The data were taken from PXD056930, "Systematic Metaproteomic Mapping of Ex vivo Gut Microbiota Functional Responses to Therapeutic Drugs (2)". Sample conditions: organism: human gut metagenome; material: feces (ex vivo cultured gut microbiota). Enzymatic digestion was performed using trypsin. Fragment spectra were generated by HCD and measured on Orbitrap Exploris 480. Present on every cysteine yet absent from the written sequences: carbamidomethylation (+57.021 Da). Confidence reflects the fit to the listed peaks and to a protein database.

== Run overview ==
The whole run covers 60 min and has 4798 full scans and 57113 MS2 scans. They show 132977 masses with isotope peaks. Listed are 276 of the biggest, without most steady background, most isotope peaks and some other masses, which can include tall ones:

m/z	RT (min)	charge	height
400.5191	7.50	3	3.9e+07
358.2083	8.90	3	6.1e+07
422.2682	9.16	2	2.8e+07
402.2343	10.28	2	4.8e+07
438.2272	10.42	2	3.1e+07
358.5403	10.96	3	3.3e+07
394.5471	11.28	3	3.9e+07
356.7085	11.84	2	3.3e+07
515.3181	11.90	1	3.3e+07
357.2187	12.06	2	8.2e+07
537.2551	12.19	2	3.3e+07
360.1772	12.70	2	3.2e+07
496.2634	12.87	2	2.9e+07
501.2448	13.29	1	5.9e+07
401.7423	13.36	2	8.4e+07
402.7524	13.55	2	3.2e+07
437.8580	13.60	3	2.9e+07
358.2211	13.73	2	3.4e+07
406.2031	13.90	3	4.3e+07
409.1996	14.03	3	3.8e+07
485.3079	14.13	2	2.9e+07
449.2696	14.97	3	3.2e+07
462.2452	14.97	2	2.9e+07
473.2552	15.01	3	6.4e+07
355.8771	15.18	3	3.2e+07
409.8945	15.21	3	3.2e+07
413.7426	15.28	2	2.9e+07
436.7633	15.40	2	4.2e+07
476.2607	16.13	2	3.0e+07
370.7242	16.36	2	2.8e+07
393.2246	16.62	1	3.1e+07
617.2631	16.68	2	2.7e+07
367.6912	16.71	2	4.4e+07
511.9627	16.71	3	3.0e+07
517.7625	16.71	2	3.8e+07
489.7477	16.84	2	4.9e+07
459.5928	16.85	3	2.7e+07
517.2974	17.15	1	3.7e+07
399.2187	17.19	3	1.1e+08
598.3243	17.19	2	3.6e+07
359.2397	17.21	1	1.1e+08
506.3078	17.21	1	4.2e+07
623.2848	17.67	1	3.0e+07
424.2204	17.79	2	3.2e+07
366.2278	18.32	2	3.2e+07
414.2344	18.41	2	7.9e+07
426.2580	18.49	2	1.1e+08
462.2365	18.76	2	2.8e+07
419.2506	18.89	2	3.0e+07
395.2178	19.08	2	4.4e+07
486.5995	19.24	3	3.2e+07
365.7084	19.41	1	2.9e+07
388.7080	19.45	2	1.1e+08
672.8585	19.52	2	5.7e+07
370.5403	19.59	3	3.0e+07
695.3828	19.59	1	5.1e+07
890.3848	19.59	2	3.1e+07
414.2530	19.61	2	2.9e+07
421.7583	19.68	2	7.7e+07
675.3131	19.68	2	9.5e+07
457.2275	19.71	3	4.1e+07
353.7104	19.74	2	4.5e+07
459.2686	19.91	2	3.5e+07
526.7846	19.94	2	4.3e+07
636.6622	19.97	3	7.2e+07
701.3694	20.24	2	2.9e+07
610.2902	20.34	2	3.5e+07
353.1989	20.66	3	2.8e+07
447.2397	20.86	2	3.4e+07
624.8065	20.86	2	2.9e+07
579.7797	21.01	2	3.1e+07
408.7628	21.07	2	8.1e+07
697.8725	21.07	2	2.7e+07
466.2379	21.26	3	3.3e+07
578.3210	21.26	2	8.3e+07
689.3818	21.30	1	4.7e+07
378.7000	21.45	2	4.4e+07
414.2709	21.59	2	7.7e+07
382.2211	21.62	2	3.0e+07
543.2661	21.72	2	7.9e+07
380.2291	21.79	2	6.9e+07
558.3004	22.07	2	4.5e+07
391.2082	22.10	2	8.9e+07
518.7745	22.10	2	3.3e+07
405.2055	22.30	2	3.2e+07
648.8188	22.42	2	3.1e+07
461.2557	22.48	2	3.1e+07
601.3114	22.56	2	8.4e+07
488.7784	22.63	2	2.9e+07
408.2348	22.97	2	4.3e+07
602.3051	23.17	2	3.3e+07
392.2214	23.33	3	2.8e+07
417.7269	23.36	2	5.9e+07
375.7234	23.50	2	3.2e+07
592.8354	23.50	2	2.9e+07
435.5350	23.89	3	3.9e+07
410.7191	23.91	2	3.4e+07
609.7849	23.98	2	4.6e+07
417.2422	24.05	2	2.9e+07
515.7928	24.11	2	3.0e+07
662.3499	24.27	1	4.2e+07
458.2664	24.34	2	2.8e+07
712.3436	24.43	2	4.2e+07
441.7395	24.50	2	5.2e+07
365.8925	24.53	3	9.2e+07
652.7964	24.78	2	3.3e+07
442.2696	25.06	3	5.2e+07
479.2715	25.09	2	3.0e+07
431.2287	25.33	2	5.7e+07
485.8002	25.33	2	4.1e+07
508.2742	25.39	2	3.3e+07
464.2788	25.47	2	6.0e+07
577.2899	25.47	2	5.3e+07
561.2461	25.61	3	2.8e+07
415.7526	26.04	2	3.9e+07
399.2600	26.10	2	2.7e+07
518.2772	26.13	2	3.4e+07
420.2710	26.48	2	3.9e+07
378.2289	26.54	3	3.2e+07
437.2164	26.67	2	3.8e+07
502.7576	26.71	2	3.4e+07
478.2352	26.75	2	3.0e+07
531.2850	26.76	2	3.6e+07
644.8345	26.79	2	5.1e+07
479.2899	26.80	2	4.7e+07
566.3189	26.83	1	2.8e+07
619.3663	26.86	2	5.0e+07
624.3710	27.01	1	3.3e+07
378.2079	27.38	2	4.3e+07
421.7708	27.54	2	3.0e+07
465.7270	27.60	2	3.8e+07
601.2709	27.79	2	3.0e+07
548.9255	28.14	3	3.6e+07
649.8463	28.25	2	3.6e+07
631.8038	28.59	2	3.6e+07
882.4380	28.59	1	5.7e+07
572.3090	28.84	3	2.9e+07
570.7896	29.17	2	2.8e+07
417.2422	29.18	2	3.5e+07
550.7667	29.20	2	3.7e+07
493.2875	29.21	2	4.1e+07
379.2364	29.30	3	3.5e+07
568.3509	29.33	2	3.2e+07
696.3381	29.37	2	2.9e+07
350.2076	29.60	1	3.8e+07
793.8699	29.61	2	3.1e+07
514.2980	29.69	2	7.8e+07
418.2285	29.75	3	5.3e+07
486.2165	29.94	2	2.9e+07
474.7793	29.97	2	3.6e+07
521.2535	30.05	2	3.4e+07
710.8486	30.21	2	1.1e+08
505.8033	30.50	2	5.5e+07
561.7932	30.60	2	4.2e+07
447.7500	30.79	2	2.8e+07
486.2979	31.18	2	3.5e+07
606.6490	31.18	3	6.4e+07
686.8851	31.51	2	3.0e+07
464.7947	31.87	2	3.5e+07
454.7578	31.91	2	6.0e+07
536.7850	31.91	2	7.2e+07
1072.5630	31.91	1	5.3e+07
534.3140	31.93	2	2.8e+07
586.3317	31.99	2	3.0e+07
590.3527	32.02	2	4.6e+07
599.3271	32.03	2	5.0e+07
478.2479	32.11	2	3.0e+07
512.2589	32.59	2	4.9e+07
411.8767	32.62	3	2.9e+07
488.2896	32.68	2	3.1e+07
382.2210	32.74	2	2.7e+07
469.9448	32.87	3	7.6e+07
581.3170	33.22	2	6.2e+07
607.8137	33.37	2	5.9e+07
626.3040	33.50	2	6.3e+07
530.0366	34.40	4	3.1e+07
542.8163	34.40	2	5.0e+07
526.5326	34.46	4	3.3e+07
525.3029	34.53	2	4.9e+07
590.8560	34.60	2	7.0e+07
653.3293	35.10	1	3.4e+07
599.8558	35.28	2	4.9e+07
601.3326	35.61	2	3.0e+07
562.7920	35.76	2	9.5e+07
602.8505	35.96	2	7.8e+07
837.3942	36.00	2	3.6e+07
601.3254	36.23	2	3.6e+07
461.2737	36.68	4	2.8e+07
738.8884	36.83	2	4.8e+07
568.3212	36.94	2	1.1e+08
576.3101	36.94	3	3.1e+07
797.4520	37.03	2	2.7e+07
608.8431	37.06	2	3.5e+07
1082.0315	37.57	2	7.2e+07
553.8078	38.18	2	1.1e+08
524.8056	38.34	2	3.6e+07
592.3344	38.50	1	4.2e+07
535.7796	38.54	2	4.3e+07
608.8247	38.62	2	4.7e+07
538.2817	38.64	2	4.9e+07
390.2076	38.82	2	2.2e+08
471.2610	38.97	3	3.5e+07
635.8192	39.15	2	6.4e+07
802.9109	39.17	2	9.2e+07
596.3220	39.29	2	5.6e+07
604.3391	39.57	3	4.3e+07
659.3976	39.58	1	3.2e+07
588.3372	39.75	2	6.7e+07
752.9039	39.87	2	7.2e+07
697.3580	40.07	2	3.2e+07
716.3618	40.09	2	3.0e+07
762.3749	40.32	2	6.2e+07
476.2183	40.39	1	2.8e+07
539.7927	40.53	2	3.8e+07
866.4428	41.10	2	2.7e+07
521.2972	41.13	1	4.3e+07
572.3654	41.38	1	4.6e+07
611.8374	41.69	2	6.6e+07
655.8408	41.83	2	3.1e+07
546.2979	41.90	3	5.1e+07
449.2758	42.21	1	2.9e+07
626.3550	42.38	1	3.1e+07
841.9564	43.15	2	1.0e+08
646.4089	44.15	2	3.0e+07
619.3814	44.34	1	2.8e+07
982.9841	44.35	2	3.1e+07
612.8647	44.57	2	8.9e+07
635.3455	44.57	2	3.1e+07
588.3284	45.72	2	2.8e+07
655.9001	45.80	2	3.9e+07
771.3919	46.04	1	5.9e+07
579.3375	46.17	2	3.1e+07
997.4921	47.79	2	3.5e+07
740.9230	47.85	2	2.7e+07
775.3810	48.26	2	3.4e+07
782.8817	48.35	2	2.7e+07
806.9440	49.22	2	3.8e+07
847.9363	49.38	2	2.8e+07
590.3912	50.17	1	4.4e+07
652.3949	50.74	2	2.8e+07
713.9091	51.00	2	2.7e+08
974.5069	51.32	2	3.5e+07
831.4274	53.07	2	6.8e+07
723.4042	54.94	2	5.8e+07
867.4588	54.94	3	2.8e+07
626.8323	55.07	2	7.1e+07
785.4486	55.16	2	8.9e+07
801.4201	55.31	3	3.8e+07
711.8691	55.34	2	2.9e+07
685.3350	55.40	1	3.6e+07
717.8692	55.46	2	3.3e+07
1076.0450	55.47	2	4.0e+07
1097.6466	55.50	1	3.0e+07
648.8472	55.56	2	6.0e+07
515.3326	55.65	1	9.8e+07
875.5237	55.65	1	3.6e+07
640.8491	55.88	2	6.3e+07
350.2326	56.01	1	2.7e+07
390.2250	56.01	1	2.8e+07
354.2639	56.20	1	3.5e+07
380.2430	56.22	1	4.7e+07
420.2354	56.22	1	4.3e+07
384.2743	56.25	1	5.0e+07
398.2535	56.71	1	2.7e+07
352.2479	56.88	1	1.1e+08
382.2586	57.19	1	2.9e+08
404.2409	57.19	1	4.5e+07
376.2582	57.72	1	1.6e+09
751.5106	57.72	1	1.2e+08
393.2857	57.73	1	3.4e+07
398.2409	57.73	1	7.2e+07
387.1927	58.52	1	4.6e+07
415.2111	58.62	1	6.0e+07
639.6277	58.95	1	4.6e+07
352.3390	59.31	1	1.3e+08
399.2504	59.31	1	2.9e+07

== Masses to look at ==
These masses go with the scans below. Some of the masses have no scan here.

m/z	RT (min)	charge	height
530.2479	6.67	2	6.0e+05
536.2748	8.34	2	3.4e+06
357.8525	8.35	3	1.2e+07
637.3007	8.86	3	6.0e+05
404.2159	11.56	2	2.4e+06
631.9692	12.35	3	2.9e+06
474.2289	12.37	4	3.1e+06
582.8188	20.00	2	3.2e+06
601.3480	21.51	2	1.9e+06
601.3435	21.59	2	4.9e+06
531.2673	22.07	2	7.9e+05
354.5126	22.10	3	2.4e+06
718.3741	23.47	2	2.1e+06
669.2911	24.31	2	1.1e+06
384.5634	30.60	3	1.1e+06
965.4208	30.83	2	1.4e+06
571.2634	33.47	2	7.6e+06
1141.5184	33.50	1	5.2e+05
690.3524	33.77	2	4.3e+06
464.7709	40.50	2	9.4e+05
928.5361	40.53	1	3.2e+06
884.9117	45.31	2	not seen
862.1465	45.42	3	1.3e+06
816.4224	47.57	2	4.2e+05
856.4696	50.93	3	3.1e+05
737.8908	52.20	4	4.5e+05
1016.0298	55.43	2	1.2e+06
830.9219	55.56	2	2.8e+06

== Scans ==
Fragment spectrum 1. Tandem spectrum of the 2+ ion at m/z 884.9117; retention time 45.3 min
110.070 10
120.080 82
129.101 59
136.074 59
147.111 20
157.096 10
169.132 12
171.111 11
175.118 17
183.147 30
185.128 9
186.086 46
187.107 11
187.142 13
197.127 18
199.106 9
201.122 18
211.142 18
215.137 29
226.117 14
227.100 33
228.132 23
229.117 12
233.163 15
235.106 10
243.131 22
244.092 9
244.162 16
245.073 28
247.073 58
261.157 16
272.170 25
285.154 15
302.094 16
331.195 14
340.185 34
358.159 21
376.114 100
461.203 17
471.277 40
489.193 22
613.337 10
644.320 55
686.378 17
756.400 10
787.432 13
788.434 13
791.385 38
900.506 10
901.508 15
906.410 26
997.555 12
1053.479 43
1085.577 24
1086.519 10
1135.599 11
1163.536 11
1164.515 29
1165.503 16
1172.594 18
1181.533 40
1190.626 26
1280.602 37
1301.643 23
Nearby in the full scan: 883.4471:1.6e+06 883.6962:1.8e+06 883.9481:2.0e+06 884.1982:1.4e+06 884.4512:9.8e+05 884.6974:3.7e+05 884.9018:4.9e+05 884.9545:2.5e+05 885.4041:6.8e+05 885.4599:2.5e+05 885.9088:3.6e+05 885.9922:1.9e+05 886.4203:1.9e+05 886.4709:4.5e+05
Likeliest peptide: MDEIVQFDFPTDSPK [99%]
Fragment ions: 120.08 [F immonium]; 129.10 [y1-H2O+]; 147.11 [y1+]; 244.16 [y2+]; 247.07 [b2+]; 331.20 [y3+]; 358.16 [internal-DEI]; 376.11 [b3+]; 461.20 [a4+]; 489.19 [b4+]; 644.32 [y6+]; 791.39 [y7+]; 906.41 [y8+]; 1053.48 [y9+]; 1163.54 [y10-H2O+]; 1164.52 [y10-NH3+]; 1181.53 [y10+]; 1280.60 [y11+]

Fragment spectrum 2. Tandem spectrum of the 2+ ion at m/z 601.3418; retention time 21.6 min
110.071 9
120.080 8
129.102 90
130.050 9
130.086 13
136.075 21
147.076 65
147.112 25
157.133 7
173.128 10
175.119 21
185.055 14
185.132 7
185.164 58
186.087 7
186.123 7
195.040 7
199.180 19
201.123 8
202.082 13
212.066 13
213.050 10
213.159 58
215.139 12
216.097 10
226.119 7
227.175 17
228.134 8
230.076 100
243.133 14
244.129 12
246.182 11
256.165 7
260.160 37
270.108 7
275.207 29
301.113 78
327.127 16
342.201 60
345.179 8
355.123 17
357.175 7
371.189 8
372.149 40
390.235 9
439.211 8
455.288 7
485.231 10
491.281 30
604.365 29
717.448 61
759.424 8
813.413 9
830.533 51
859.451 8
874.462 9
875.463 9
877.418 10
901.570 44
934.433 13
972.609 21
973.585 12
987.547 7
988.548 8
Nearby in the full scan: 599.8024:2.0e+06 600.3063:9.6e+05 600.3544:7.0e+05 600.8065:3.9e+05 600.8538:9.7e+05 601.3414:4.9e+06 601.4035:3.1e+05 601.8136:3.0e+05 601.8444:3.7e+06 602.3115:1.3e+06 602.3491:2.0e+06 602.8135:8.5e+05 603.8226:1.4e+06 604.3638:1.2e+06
Likeliest peptide: DNAAILITDKK [99%]
Fragment ions: 129.10 [y1-H2O+]; 130.09 [y1-NH3+]; 147.11 [y1+]; 186.09 [internal-NA]; 199.18 [internal-IL-CO]; 202.08 [a2+]; 212.07 [b2-H2O+]; 213.05 [b2-NH3+]; 215.14 [internal-IT]; 227.18 [internal-IL]; 230.08 [b2+]; 244.13 [internal-DK]; 256.17 [internal-AAI]; 275.21 [y2+]; 301.11 [b3+]; 355.12 [b4-NH3+]; 372.15 [b4+]; 390.24 [y3+]; 485.23 [b5+]; 491.28 [y4+]; 604.37 [y5+]; 717.45 [y6+]; 830.53 [y7+]; 901.57 [y8+]; 972.61 [y9+]

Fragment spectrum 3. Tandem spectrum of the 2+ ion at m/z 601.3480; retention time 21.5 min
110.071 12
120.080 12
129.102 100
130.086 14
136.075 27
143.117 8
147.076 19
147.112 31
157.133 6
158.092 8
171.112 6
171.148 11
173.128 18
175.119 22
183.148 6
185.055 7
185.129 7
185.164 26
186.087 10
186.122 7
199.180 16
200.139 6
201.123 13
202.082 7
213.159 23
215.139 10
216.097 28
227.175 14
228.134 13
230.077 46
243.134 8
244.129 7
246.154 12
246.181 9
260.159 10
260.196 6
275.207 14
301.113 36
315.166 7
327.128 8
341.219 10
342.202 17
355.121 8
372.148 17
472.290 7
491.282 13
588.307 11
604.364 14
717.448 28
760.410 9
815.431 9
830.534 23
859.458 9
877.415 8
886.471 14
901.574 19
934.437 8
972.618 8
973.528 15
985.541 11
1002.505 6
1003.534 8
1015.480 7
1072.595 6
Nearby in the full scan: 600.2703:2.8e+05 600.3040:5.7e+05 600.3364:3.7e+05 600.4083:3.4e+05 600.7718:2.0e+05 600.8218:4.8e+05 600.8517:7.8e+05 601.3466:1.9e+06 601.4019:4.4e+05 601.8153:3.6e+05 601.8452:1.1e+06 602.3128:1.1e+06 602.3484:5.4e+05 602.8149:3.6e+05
The same precursor as scan 2 and at about the same time. The peaks in common include that scan's b4+, y1+, y2+, y4+, y5+, y6+, y7+ and y8+.
Likeliest peptide: DNAAILITDKK [90%]
Fragment ions: 129.10 [y1-H2O+]; 130.09 [y1-NH3+]; 147.11 [y1+]; 202.08 [a2+]; 230.08 [b2+]; 275.21 [y2+]; 301.11 [b3+]; 355.12 [b4-NH3+]; 372.15 [b4+]; 491.28 [y4+]; 604.36 [y5+]; 717.45 [y6+]; 830.53 [y7+]; 901.57 [y8+]

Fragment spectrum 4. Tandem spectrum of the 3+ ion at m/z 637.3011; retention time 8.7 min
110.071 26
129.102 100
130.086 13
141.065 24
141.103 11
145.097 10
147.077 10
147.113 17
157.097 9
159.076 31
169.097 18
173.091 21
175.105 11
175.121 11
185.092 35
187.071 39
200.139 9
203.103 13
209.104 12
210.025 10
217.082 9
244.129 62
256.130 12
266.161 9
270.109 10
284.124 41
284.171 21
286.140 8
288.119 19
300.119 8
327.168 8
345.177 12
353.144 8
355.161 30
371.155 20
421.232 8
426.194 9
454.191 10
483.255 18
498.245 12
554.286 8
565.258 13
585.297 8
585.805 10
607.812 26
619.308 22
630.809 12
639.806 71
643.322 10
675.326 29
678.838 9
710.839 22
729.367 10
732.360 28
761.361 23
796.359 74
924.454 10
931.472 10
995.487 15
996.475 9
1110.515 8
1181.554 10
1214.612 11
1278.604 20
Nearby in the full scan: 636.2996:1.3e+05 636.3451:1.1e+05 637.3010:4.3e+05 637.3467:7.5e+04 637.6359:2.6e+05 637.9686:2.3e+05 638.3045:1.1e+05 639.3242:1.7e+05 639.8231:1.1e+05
Likeliest peptide: ADTTTAAPADAKPM(ox)MHHK [50%] / ADTTTAAPADAKPMM(ox)HHK [45%]
Fragment ions under the best match: 110.07 [H immonium]; 129.10 [y1-H2O+]; 130.09 [y1-NH3+]; 141.10 [internal-AP-CO]; 145.10 [internal-TA-CO]; 147.11 [y1+]; 159.08 [a2+]; 169.10 [internal-AP]; 173.09 [internal-TA]; 185.09 [internal-TT-H2O]; 187.07 [b2+]; 200.14 [internal-AK]; 203.10 [internal-TT]; 217.08 [internal-DT]; 244.13 [internal-TAA]; 266.16 [y2-H2O+]; 270.11 [b3-H2O+]; 284.12 [internal-PAD]; 284.17 [y2+]; 288.12 [b3+]; 345.18 [internal-TTAA]; 355.16 [internal-APAD]; 371.16 [b4-H2O+]; 421.23 [y3+]; 483.26 [internal-PADAK]; 498.25 [y8++]; 607.81 [y11-CH4SO++]; 630.81 [y11-H2O++]; 639.81 [y11++]; 643.32 [y12-CH4SO++]; 675.33 [y12++]; 710.84 [y13++]; 729.37 [y14-CH4SO++]; 732.36 [y6-CH4SO+]; 761.36 [y14++]; 796.36 [y6+]; 924.45 [y7+]; 995.49 [y8+]; 1110.52 [y9+]; 1181.55 [y10+]; 1214.61 [y11-CH4SO+]; 1278.60 [y11+]

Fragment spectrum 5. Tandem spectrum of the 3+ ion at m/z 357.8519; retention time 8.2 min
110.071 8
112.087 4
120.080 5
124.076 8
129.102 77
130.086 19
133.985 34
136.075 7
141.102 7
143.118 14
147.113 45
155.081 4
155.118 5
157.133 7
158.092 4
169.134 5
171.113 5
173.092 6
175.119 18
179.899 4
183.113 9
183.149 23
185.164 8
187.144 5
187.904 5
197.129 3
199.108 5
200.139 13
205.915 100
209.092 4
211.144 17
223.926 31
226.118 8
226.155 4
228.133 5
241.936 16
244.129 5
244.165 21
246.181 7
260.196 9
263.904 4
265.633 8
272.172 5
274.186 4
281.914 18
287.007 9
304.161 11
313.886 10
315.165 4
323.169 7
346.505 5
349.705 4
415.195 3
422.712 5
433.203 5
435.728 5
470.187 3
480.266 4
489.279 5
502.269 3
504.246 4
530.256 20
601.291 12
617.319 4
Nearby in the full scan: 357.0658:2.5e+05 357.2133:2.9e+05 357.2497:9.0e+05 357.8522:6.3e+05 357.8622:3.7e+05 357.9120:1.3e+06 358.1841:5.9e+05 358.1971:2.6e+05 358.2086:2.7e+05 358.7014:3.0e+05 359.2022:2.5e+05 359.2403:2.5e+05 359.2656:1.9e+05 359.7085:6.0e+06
Likeliest peptide: NIDKAPEER [90%]
Fragment ions: 112.09 [R-NH3 immonium]; 158.09 [y1-NH3+]; 175.12 [y1+]; 200.14 [a2+]; 228.13 [b2+]; 265.63 [y4++]; 304.16 [y2+]; 315.17 [a3+]; 415.20 [y3-H2O+]; 422.71 [y7++]; 433.20 [y3+]; 530.26 [y4+]; 601.29 [y5+]

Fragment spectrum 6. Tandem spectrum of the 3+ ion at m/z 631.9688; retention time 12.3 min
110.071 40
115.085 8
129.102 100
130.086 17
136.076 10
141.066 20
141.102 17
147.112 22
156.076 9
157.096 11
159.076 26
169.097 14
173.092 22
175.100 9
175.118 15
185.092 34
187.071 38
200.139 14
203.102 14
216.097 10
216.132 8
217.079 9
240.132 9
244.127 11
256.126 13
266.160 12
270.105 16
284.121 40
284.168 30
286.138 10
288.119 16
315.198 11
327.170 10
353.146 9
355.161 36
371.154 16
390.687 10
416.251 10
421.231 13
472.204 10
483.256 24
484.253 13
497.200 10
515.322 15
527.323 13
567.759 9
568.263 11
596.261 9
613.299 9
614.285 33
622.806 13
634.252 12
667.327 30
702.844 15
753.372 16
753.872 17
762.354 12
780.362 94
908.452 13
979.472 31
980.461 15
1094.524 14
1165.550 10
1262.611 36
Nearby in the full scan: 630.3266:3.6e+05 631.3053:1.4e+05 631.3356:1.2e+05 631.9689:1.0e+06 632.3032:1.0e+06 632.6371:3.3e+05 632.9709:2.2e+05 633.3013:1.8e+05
Likeliest peptide: ADTTTAAPADAKPMMHHK [99%]
Fragment ions: 110.07 [H immonium]; 129.10 [y1-H2O+]; 130.09 [y1-NH3+]; 141.10 [internal-AP-CO]; 147.11 [y1+]; 159.08 [a2+]; 169.10 [internal-AP]; 173.09 [internal-TA]; 185.09 [internal-TT-H2O]; 187.07 [b2+]; 200.14 [internal-AK]; 203.10 [internal-TT]; 240.13 [internal-AAP]; 244.13 [internal-TAA]; 266.16 [y2-H2O+]; 270.11 [b3-H2O+]; 284.17 [y2+]; 288.12 [b3+]; 355.16 [internal-APAD]; 371.15 [b4-H2O+]; 390.69 [y6++]; 421.23 [y3+]; 472.20 [b5-H2O+]; 483.26 [internal-PADAK]; 497.20 [internal-PMMH]; 614.29 [b7-H2O+]; 622.81 [y11-H2O++]; 667.33 [y12++]; 702.84 [y13++]; 753.37 [y14++]; 753.87 [y14++ 13C]; 780.36 [y6+]; 908.45 [y7+]; 1094.52 [y9+]; 1165.55 [y10+]; 1262.61 [y11+]

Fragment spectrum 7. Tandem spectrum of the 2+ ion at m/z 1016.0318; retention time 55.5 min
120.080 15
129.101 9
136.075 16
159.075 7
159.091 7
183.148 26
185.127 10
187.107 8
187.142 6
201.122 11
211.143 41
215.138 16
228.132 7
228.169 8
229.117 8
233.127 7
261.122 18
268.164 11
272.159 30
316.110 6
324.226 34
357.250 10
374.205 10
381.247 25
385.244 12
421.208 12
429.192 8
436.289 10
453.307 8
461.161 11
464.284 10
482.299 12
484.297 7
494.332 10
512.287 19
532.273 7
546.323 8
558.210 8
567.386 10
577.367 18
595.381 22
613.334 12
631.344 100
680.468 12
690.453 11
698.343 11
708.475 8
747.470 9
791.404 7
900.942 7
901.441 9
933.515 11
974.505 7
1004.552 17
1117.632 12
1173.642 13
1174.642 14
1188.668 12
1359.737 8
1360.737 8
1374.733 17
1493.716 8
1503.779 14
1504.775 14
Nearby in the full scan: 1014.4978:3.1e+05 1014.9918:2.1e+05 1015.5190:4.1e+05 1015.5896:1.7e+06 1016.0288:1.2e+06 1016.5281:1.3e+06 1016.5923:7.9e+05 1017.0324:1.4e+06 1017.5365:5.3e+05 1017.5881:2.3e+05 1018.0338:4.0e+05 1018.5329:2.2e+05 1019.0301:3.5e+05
Likeliest peptide: IAEDVEGEALATLVVNTMR [90%]
Fragment ions: 185.13 [b2+]; 429.19 [b4+]; 933.52 [y8+]; 1004.55 [y9+]; 1117.63 [y10+]; 1188.67 [y11+]; 1374.73 [y13+]; 1503.78 [y14+]; 1504.78 [y14+ 13C]

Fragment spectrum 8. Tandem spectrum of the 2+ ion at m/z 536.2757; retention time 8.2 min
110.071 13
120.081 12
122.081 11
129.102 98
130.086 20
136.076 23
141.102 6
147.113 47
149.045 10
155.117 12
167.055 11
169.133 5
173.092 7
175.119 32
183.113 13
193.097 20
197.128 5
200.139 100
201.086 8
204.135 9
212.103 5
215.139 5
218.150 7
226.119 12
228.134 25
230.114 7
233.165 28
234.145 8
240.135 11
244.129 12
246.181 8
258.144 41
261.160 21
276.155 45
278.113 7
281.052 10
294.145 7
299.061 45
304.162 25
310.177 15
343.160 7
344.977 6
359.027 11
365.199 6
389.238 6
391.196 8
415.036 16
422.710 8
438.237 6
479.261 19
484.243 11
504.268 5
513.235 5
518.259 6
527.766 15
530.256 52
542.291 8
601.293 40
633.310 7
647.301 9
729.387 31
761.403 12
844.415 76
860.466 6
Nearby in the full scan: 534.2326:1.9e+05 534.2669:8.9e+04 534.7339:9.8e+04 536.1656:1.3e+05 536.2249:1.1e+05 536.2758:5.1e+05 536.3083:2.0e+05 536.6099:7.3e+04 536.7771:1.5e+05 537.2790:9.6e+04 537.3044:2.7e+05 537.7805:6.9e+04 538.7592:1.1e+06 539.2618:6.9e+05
Same neutral mass as scan 5, in a different charge state and at about the same time. The peaks in common include scan 5's b2+, y1+, y2+, y4+, y5+ and y7++.
Likeliest peptide: NIDKAPEER [99%]
Fragment ions: 175.12 [y1+]; 200.14 [a2+]; 228.13 [b2+]; 304.16 [y2+]; 343.16 [b3+]; 365.20 [y6++]; 422.71 [y7++]; 513.24 [y4-NH3+]; 527.77 [precursor-NH3++]; 530.26 [y4+]; 542.29 [b5+]; 601.29 [y5+]; 729.39 [y6+]; 844.42 [y7+]

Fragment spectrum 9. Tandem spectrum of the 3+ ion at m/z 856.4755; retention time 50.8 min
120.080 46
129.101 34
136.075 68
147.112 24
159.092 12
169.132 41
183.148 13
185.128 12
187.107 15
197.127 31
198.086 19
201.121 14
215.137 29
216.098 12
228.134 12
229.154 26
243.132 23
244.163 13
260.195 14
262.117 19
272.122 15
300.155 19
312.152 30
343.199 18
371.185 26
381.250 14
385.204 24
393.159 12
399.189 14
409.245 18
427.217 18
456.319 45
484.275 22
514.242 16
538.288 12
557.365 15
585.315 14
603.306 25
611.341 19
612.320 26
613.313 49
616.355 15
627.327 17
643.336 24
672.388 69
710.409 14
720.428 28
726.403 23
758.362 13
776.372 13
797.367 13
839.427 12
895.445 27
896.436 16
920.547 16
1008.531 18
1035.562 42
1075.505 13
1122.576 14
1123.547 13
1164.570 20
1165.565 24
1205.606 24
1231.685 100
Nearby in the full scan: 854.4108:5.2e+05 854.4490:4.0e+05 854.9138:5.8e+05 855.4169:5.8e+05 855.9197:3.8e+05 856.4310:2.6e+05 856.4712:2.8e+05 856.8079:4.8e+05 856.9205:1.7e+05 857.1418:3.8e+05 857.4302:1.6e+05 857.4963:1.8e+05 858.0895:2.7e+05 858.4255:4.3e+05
Likeliest peptide: (pyro)-QAIIEKNDINTLPVDSIYTPVLK [99%]
Fragment ions: 129.10 [y1-H2O+]; 136.08 [Y immonium]; 147.11 [y1+]; 260.20 [y2+]; 312.15 [internal-PVD]; 381.25 [a4+]; 399.19 [internal-PVDS]; 409.25 [b4+]; 456.32 [y4+]; 538.29 [b5+]; 557.37 [y5+]; 603.31 [b11-H2O++]; 612.32 [b11++]; 616.36 [y11++]; 720.43 [y6+]; 895.45 [b8+]; 920.55 [y8+]; 1008.53 [b9+]; 1035.56 [y9+]; 1122.58 [b10+]; 1205.61 [b11-H2O+]; 1231.69 [y11+]

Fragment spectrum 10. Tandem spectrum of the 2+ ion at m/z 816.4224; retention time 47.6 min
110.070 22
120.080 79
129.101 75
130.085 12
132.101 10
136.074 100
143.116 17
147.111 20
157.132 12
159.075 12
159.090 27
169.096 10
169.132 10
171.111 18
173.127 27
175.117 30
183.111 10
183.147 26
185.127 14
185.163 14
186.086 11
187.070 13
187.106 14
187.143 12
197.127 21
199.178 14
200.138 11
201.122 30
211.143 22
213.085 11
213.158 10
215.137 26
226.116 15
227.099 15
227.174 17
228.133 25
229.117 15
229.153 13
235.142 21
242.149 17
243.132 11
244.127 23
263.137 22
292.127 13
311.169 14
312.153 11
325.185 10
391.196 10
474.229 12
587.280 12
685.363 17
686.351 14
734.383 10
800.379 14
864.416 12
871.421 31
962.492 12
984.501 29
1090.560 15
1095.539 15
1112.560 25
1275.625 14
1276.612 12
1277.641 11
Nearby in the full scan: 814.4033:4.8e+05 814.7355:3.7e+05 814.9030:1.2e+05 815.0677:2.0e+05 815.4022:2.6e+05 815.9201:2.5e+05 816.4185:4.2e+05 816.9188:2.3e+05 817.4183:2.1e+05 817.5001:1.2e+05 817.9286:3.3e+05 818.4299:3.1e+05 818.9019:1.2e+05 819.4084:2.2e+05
Likeliest peptide: AGLNYQLADYSFIR picked at isotope +1 [90%]
Fragment ions: 120.08 [F immonium]; 136.07 [Y immonium]; 175.12 [y1+]; 242.15 [b3+]; 391.20 [internal-LNY]; 685.36 [y5+]; 800.38 [y6+]; 871.42 [y7+]; 984.50 [y8+]; 1095.54 [y9-NH3+]; 1112.56 [y9+]; 1275.63 [y10+]

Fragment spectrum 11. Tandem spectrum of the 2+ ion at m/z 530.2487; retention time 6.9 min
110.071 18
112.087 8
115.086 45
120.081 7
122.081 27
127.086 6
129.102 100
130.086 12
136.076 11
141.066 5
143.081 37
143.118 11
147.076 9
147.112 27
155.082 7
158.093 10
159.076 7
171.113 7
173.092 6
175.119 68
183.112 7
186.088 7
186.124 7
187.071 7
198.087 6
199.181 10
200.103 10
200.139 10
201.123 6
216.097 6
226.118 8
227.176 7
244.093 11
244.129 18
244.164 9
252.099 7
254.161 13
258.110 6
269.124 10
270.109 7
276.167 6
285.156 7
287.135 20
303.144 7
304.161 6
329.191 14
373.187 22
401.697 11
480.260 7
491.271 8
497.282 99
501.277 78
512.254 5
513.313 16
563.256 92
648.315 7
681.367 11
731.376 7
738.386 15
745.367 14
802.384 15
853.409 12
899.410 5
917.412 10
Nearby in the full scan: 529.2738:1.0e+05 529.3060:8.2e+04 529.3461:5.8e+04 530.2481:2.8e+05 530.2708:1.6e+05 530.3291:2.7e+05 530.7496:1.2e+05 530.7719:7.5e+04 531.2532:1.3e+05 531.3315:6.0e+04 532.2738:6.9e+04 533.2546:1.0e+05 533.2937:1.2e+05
Likeliest peptide: unidentified

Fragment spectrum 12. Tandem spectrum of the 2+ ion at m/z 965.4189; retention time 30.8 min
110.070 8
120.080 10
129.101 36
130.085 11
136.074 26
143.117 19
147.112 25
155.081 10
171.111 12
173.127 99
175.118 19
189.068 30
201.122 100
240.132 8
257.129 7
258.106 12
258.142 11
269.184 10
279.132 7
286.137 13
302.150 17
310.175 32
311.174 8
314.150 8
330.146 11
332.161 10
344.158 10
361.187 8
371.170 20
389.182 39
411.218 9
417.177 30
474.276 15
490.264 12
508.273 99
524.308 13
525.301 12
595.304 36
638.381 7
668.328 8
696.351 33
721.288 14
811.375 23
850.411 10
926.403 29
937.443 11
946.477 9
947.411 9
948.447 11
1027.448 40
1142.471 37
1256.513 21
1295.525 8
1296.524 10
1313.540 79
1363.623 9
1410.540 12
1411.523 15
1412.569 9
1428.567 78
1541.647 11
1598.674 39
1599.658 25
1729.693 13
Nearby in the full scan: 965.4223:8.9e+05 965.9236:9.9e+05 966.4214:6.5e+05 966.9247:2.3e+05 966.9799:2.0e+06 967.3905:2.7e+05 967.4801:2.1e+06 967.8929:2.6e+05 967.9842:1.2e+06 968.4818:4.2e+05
Likeliest peptide: SLMGLDGNDTDDTSPTYK [99%]
Fragment ions: 129.10 [y1-H2O+]; 130.09 [y1-NH3+]; 136.07 [Y immonium]; 143.12 [internal-GL-CO]; 147.11 [y1+]; 171.11 [internal-GL]; 173.13 [a2+]; 189.07 [internal-MG]; 201.12 [b2+]; 286.14 [internal-GLD]; 302.15 [internal-LMG]; 310.18 [y2+]; 314.15 [b3-H2O+]; 332.16 [b3+]; 361.19 [a4+]; 371.17 [b4-H2O+]; 389.18 [b4+]; 411.22 [y3+]; 417.18 [internal-MGLD]; 490.26 [y4-H2O+]; 508.27 [y4+]; 595.30 [y5+]; 696.35 [y6+]; 811.38 [y7+]; 926.40 [y8+]; 1027.45 [y9+]; 1142.47 [y10+]; 1256.51 [y11+]; 1295.53 [y12-H2O+]; 1296.52 [y12-H2O+ 13C]; 1313.54 [y12+]; 1428.57 [y13+]; 1541.65 [y14+]; 1598.67 [y15+]

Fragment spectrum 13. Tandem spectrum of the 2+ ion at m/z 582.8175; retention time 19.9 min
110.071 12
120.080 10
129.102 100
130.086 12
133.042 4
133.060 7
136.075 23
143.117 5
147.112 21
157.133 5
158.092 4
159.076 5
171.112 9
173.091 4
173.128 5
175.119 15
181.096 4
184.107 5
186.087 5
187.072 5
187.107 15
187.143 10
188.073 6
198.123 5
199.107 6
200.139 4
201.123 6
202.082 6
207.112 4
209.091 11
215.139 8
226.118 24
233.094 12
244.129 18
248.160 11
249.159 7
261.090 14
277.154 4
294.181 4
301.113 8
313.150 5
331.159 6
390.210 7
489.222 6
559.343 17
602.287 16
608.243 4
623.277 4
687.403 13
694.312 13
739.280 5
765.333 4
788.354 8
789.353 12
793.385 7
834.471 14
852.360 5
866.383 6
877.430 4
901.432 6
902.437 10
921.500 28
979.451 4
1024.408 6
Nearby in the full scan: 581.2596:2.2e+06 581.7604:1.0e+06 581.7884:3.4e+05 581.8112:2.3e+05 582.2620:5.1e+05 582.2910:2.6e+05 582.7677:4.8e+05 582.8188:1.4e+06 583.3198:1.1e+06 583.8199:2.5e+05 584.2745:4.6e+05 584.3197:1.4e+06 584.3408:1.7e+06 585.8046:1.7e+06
Likeliest peptide: DKSFGAPTITK [99%]
Fragment ions: 120.08 [F immonium]; 129.10 [y1-H2O+]; 130.09 [y1-NH3+]; 147.11 [y1+]; 226.12 [b2-H2O+]; 244.13 [b2+]; 248.16 [y2+]; 313.15 [b3-H2O+]; 331.16 [b3+]; 559.34 [y5+]; 687.40 [y7+]; 834.47 [y8+]; 921.50 [y9+]

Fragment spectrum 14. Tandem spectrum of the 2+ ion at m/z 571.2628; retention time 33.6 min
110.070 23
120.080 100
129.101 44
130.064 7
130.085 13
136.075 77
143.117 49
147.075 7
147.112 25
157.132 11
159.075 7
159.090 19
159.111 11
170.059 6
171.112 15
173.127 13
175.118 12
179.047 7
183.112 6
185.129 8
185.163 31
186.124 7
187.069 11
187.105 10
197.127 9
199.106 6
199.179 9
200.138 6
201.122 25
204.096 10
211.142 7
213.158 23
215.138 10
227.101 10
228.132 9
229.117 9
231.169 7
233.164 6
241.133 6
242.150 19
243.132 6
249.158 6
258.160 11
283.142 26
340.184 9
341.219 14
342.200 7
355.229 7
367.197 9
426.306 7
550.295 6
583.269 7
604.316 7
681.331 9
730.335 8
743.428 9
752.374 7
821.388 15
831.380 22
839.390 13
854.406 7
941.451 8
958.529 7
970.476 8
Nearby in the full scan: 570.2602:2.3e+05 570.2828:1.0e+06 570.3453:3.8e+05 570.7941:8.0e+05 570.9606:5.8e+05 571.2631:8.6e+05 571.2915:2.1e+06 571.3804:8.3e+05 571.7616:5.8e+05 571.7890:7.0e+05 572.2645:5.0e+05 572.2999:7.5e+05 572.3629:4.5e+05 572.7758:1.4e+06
Likeliest peptide: FYTFTDGYK [90%]
Fragment ions: 120.08 [F immonium]; 129.10 [y1-H2O+]; 130.09 [y1-NH3+]; 136.08 [Y immonium]; 147.11 [y1+]; 283.14 [a2+]; 367.20 [y3+]; 583.27 [y5+]; 730.34 [y6+]; 831.38 [y7+]

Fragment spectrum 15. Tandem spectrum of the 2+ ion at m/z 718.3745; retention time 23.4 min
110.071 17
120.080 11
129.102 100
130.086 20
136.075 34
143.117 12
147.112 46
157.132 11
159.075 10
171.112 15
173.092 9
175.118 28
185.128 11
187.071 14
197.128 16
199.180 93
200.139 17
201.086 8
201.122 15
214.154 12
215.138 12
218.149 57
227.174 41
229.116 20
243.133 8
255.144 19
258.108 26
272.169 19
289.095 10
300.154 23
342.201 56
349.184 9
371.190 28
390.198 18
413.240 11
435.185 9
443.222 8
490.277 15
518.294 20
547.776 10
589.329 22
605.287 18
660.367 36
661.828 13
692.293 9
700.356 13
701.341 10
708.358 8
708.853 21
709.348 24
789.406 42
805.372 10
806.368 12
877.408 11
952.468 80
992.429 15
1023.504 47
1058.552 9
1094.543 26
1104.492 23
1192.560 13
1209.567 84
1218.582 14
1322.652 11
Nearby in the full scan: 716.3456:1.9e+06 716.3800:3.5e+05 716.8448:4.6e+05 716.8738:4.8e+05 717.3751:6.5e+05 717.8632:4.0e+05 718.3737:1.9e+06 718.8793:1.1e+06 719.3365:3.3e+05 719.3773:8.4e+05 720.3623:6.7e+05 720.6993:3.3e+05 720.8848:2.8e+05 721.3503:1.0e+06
Likeliest peptide: ILDAAYEAAKGDAK [99%]
Fragment ions: 129.10 [y1-H2O+]; 130.09 [y1-NH3+]; 136.08 [Y immonium]; 147.11 [y1+]; 159.08 [internal-DA-CO]; 173.09 [internal-EA-CO]; 187.07 [internal-DA]; 199.18 [a2+]; 200.14 [y2-H2O+]; 201.09 [internal-EA]; 201.12 [y2-NH3+]; 218.15 [y2+]; 227.17 [b2+]; 229.12 [internal-LD]; 258.11 [internal-DAA]; 300.15 [internal-LDA]; 342.20 [b3+]; 371.19 [internal-LDAA]; 390.20 [y4+]; 413.24 [b4+]; 435.19 [internal-AAYE]; 518.29 [y5+]; 547.78 [y11++]; 589.33 [y6+]; 605.29 [y12++]; 660.37 [y7+]; 661.83 [y13++]; 789.41 [y8+]; 952.47 [y9+]; 1023.50 [y10+]; 1094.54 [y11+]; 1209.57 [y12+]; 1218.58 [b12+]; 1322.65 [y13+]

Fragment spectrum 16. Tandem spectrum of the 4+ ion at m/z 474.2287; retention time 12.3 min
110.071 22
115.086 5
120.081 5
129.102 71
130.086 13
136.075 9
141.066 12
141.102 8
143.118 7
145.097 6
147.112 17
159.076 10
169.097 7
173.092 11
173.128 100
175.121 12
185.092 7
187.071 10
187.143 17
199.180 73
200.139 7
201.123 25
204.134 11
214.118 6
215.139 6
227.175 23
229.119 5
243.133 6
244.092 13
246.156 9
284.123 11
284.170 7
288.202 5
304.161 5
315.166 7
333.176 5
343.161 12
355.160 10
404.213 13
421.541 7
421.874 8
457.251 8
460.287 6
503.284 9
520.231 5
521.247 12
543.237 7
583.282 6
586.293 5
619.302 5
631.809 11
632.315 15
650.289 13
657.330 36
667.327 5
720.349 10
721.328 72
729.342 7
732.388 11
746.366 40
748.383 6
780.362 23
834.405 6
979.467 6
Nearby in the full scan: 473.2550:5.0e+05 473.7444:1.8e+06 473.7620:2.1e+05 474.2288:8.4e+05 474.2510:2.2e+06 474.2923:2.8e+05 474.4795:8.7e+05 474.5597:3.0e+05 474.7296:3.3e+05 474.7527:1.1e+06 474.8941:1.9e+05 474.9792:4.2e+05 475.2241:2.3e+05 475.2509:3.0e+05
The same neutral mass as scan 6, at another charge and at about the same time. Recurring here: that scan's b2+, y1+, y2+, y6+ and y12++.
Likeliest peptide: ADTTTAAPADAKPMMHHK [90%]
Fragment ions: 110.07 [H immonium]; 129.10 [y1-H2O+]; 130.09 [y1-NH3+]; 147.11 [y1+]; 159.08 [a2+]; 187.07 [b2+]; 284.17 [y2+]; 421.54 [y11+++]; 421.87 [y11+++ 13C]; 543.24 [b6-H2O+]; 583.28 [y10++]; 631.81 [y11++]; 632.32 [y11++ 13C]; 667.33 [y12++]; 729.34 [b8+]; 780.36 [y6+]

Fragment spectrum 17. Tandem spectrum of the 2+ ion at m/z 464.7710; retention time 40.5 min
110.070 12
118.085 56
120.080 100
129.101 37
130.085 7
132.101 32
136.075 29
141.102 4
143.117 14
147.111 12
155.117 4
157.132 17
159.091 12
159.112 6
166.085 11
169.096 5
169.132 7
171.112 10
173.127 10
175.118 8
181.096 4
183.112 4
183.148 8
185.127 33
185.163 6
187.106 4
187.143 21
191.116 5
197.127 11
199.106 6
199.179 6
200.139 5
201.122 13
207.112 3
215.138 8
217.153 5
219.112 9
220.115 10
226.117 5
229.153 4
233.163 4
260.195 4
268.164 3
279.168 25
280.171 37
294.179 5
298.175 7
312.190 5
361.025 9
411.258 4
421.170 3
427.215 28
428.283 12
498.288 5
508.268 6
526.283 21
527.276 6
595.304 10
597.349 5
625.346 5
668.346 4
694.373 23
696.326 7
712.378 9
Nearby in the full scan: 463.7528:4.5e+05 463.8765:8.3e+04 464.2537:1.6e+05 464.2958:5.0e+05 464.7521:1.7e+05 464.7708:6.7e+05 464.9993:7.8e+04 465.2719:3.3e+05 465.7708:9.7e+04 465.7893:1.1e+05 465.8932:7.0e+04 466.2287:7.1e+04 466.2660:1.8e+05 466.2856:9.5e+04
Likeliest peptide: VPTLDVSVV [99%]
Fragment ions: 118.09 [y1+]; 169.13 [a2+]; 197.13 [b2+]; 217.15 [y2+]; 298.18 [b3+]; 411.26 [b4+]; 498.29 [a5+]; 508.27 [b5-H2O+]; 526.28 [b5+]; 625.35 [b6+]; 694.37 [b7-H2O+]; 712.38 [b7+]

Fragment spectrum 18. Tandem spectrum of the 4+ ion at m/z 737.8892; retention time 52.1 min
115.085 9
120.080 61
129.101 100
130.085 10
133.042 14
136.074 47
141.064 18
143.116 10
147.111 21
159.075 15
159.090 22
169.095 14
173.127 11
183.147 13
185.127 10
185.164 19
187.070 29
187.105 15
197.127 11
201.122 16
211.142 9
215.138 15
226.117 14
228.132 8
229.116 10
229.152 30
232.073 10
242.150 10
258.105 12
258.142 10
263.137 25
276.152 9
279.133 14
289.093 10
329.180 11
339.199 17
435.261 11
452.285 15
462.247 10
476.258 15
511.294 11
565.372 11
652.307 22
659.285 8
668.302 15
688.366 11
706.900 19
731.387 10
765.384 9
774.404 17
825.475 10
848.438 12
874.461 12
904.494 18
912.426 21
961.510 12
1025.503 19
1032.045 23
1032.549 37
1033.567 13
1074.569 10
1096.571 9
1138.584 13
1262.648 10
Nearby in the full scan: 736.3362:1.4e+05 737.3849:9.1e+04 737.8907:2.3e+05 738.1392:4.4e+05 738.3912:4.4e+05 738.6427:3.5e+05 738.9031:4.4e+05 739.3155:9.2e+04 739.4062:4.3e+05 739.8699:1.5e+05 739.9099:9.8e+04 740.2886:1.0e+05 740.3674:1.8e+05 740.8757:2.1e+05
Likeliest peptide: ADACQIVKPAFSLTADDIKTEVLSVEK [90%]
Fragment ions: 120.08 [F immonium]; 129.10 [y1-H2O+]; 130.09 [y1-NH3+]; 133.04 [C(cam) immonium]; 147.11 [y1+]; 159.08 [a2+]; 187.07 [b2+]; 258.11 [b3+]; 258.14 [y2-H2O+]; 276.15 [y2+]; 462.25 [y4+]; 659.29 [b6+]; 688.37 [y12++]; 774.40 [y14++]; 874.46 [y16++]; 904.49 [y8+]; 1032.05 [y19++]; 1032.55 [y19++ 13C]

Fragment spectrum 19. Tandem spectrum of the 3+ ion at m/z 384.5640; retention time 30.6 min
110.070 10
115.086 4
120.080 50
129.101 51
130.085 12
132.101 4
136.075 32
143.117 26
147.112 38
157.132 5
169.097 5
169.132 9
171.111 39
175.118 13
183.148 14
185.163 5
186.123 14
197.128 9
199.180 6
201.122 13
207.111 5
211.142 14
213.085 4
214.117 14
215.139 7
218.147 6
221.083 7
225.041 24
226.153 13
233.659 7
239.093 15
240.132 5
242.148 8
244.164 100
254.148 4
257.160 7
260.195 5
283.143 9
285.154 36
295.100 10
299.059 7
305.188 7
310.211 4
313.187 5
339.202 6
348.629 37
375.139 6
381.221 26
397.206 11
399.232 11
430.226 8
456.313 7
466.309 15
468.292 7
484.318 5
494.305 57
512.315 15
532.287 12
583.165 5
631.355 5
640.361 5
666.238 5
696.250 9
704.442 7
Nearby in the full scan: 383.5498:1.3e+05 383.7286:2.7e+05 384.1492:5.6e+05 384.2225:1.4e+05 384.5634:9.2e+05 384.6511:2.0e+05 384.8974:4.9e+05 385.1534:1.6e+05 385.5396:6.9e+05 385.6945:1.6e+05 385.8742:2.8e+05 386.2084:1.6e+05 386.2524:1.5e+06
Likeliest peptide: ELRIPLADPK [99%]
Fragment ions: 129.10 [y1-H2O+]; 130.09 [y1-NH3+]; 147.11 [y1+]; 215.14 [a2+]; 226.15 [y2-H2O+]; 244.16 [y2+]; 305.19 [b5++]; 381.22 [b3-H2O+]; 397.21 [internal-PLAD]; 399.23 [b3+]; 430.23 [y4+]; 484.32 [a4+]; 494.31 [b4-H2O+]; 512.32 [b4+]; 640.36 [y6+]; 704.44 [b6-H2O+]

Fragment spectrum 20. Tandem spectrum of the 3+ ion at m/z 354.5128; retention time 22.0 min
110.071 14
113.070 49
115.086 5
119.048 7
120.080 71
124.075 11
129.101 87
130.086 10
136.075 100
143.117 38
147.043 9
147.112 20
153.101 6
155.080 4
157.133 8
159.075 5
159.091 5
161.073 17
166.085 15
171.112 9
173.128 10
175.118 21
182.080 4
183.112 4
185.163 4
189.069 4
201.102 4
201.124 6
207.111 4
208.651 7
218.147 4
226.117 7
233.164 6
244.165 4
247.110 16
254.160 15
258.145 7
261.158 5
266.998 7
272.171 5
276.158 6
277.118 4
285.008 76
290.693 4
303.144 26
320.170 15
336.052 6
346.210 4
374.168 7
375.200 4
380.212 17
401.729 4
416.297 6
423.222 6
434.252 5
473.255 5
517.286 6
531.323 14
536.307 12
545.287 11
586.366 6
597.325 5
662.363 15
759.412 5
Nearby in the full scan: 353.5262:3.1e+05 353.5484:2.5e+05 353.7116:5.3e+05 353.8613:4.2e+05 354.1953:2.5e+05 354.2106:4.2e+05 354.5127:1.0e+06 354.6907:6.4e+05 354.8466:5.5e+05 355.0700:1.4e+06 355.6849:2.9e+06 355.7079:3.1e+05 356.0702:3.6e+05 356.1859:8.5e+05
Likeliest peptide: GMNPMDLKR [90%]
Fragment ions: 161.07 [a2+]; 175.12 [y1+]; 189.07 [b2+]; 208.65 [y3++]; 380.21 [y6++]; 416.30 [y3+]; 531.32 [y4+]; 662.36 [y5+]; 759.41 [y6+]

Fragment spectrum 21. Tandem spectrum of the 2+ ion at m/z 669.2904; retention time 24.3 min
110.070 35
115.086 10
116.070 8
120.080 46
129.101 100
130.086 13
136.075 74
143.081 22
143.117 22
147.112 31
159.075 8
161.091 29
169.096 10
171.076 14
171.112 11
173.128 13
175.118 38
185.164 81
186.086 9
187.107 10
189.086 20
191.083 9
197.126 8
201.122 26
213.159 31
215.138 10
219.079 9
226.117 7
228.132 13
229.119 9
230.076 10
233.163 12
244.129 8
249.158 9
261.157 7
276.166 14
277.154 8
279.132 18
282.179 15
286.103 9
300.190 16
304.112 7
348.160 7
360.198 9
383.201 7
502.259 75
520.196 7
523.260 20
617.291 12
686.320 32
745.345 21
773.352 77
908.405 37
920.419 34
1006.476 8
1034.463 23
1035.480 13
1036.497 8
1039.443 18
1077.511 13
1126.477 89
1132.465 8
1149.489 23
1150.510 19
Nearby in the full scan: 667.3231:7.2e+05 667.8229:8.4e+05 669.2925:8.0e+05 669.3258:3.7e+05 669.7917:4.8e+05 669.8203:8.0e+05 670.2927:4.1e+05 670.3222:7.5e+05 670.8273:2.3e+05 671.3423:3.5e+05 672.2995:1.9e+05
Likeliest peptide: not identified
Part of the spectrum fits: VISMYQDPETR (2+), giving 175.12 [y1+]; 213.16 [b2+]; 276.17 [y2+]; 300.19 [b3+]; 502.26 [y4+]; 617.29 [y5+]; 745.35 [y6+]; 908.41 [y7+]; 1126.48 [y9+]

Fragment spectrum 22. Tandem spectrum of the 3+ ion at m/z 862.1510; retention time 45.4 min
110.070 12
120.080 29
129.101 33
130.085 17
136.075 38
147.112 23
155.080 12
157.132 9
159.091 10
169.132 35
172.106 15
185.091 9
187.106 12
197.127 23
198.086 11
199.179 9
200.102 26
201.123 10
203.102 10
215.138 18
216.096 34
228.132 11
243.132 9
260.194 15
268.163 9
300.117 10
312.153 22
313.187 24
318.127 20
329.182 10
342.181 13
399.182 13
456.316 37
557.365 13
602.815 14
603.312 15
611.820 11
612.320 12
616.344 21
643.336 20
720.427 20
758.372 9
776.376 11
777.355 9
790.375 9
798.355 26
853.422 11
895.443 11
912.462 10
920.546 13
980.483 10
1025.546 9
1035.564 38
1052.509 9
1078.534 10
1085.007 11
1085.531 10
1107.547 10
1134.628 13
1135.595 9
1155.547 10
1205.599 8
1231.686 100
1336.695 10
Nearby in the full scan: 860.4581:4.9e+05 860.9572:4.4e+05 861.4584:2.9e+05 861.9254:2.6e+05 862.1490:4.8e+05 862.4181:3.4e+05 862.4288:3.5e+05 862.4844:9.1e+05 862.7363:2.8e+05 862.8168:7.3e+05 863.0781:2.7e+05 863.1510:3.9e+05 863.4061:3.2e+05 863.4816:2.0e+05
Against scan 9, the neutral mass is about 17.03 Da heavier. The peaks in common include that scan's y2+, y4+, y5+, y6+, y8+, y9+, y11+ and y11++. Shifted by that mass: that scan's b8+ to 912.46, b9+ to 1025.55.
Likeliest peptide: QAIIEKNDINTLPVDSIYTPVLK [99%]
Fragment ions: 129.10 [y1-H2O+]; 130.09 [y1-NH3+]; 136.08 [Y immonium]; 147.11 [y1+]; 169.13 [internal-PV-CO]; 172.11 [a2+]; 197.13 [internal-PV]; 198.09 [internal-NT-H2O]; 200.10 [b2+]; 201.12 [internal-SI]; 215.14 [internal-TL]; 216.10 [internal-NT]; 228.13 [internal-IN]; 243.13 [internal-IE]; 260.19 [y2+]; 312.15 [internal-PVD]; 313.19 [b3+]; 329.18 [internal-INT]; 399.18 [internal-PVDS]; 456.32 [y4+]; 557.37 [y5+]; 611.82 [b11-H2O++]; 612.32 [b11-NH3++]; 616.34 [y11++]; 720.43 [y6+]; 895.44 [b8-NH3+]; 912.46 [b8+]; 920.55 [y8+]; 1025.55 [b9+]; 1035.56 [y9+]; 1134.63 [y10+]; 1231.69 [y11+]; 1336.70 [b12-NH3+]

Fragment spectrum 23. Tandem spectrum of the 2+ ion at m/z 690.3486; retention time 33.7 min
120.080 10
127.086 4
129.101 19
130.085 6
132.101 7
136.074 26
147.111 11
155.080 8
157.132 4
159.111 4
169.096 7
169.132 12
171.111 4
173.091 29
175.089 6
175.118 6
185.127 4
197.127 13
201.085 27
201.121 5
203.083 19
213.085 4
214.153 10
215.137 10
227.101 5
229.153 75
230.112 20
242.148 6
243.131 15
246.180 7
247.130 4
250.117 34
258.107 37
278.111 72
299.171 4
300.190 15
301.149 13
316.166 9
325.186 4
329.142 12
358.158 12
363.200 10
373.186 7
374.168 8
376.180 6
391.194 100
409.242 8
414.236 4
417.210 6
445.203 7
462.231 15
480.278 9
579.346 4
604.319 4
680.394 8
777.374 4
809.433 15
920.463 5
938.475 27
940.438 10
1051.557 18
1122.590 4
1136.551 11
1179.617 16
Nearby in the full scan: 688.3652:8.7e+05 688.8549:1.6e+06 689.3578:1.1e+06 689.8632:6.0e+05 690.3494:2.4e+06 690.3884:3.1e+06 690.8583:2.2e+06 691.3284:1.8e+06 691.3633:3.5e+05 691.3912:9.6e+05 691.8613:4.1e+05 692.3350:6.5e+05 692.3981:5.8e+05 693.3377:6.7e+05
Likeliest peptide: AEGALEETVAYVK [90%]
Fragment ions: 129.10 [y1-H2O+]; 130.09 [y1-NH3+]; 136.07 [Y immonium]; 147.11 [y1+]; 157.13 [internal-AL-CO]; 171.11 [internal-VA]; 173.09 [a2+]; 185.13 [internal-AL]; 201.09 [b2+]; 201.12 [internal-TV]; 215.14 [internal-LE-CO]; 229.15 [y2-NH3+]; 230.11 [a3+]; 242.15 [internal-GAL]; 243.13 [internal-LE]; 246.18 [y2+]; 258.11 [b3+]; 301.15 [a4+]; 329.14 [b4+]; 409.24 [y3+]; 480.28 [y4+]; 579.35 [y5+]; 680.39 [y6+]; 809.43 [y7+]; 920.46 [y8-H2O+]; 938.48 [y8+]; 1051.56 [y9+]; 1122.59 [y10+]; 1179.62 [y11+]

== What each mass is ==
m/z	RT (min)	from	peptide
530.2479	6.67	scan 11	unknown
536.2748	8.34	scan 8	NIDKAPEER
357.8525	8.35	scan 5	NIDKAPEER
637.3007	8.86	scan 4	ADTTTAAPADAKPM(ox)MHHK (site uncertain)
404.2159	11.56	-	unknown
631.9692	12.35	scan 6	ADTTTAAPADAKPMMHHK
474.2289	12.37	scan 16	ADTTTAAPADAKPMMHHK
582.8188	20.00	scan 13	DKSFGAPTITK
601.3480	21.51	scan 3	DNAAILITDKK
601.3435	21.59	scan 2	DNAAILITDKK
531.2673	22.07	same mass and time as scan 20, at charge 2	GMNPMDLKR
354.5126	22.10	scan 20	GMNPMDLKR
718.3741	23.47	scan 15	ILDAAYEAAKGDAK
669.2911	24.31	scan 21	unknown
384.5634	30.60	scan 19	ELRIPLADPK
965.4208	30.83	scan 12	SLMGLDGNDTDDTSPTYK
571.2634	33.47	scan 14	FYTFTDGYK
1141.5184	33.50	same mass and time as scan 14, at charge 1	FYTFTDGYK
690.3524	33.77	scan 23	AEGALEETVAYVK
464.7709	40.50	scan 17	VPTLDVSVV
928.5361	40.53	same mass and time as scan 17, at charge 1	VPTLDVSVV
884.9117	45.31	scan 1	MDEIVQFDFPTDSPK
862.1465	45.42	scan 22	QAIIEKNDINTLPVDSIYTPVLK
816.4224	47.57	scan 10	AGLNYQLADYSFIR picked at isotope +1
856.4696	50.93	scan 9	(pyro)-QAIIEKNDINTLPVDSIYTPVLK
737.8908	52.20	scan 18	ADACQIVKPAFSLTADDIKTEVLSVEK
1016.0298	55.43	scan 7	IAEDVEGEALATLVVNTMR
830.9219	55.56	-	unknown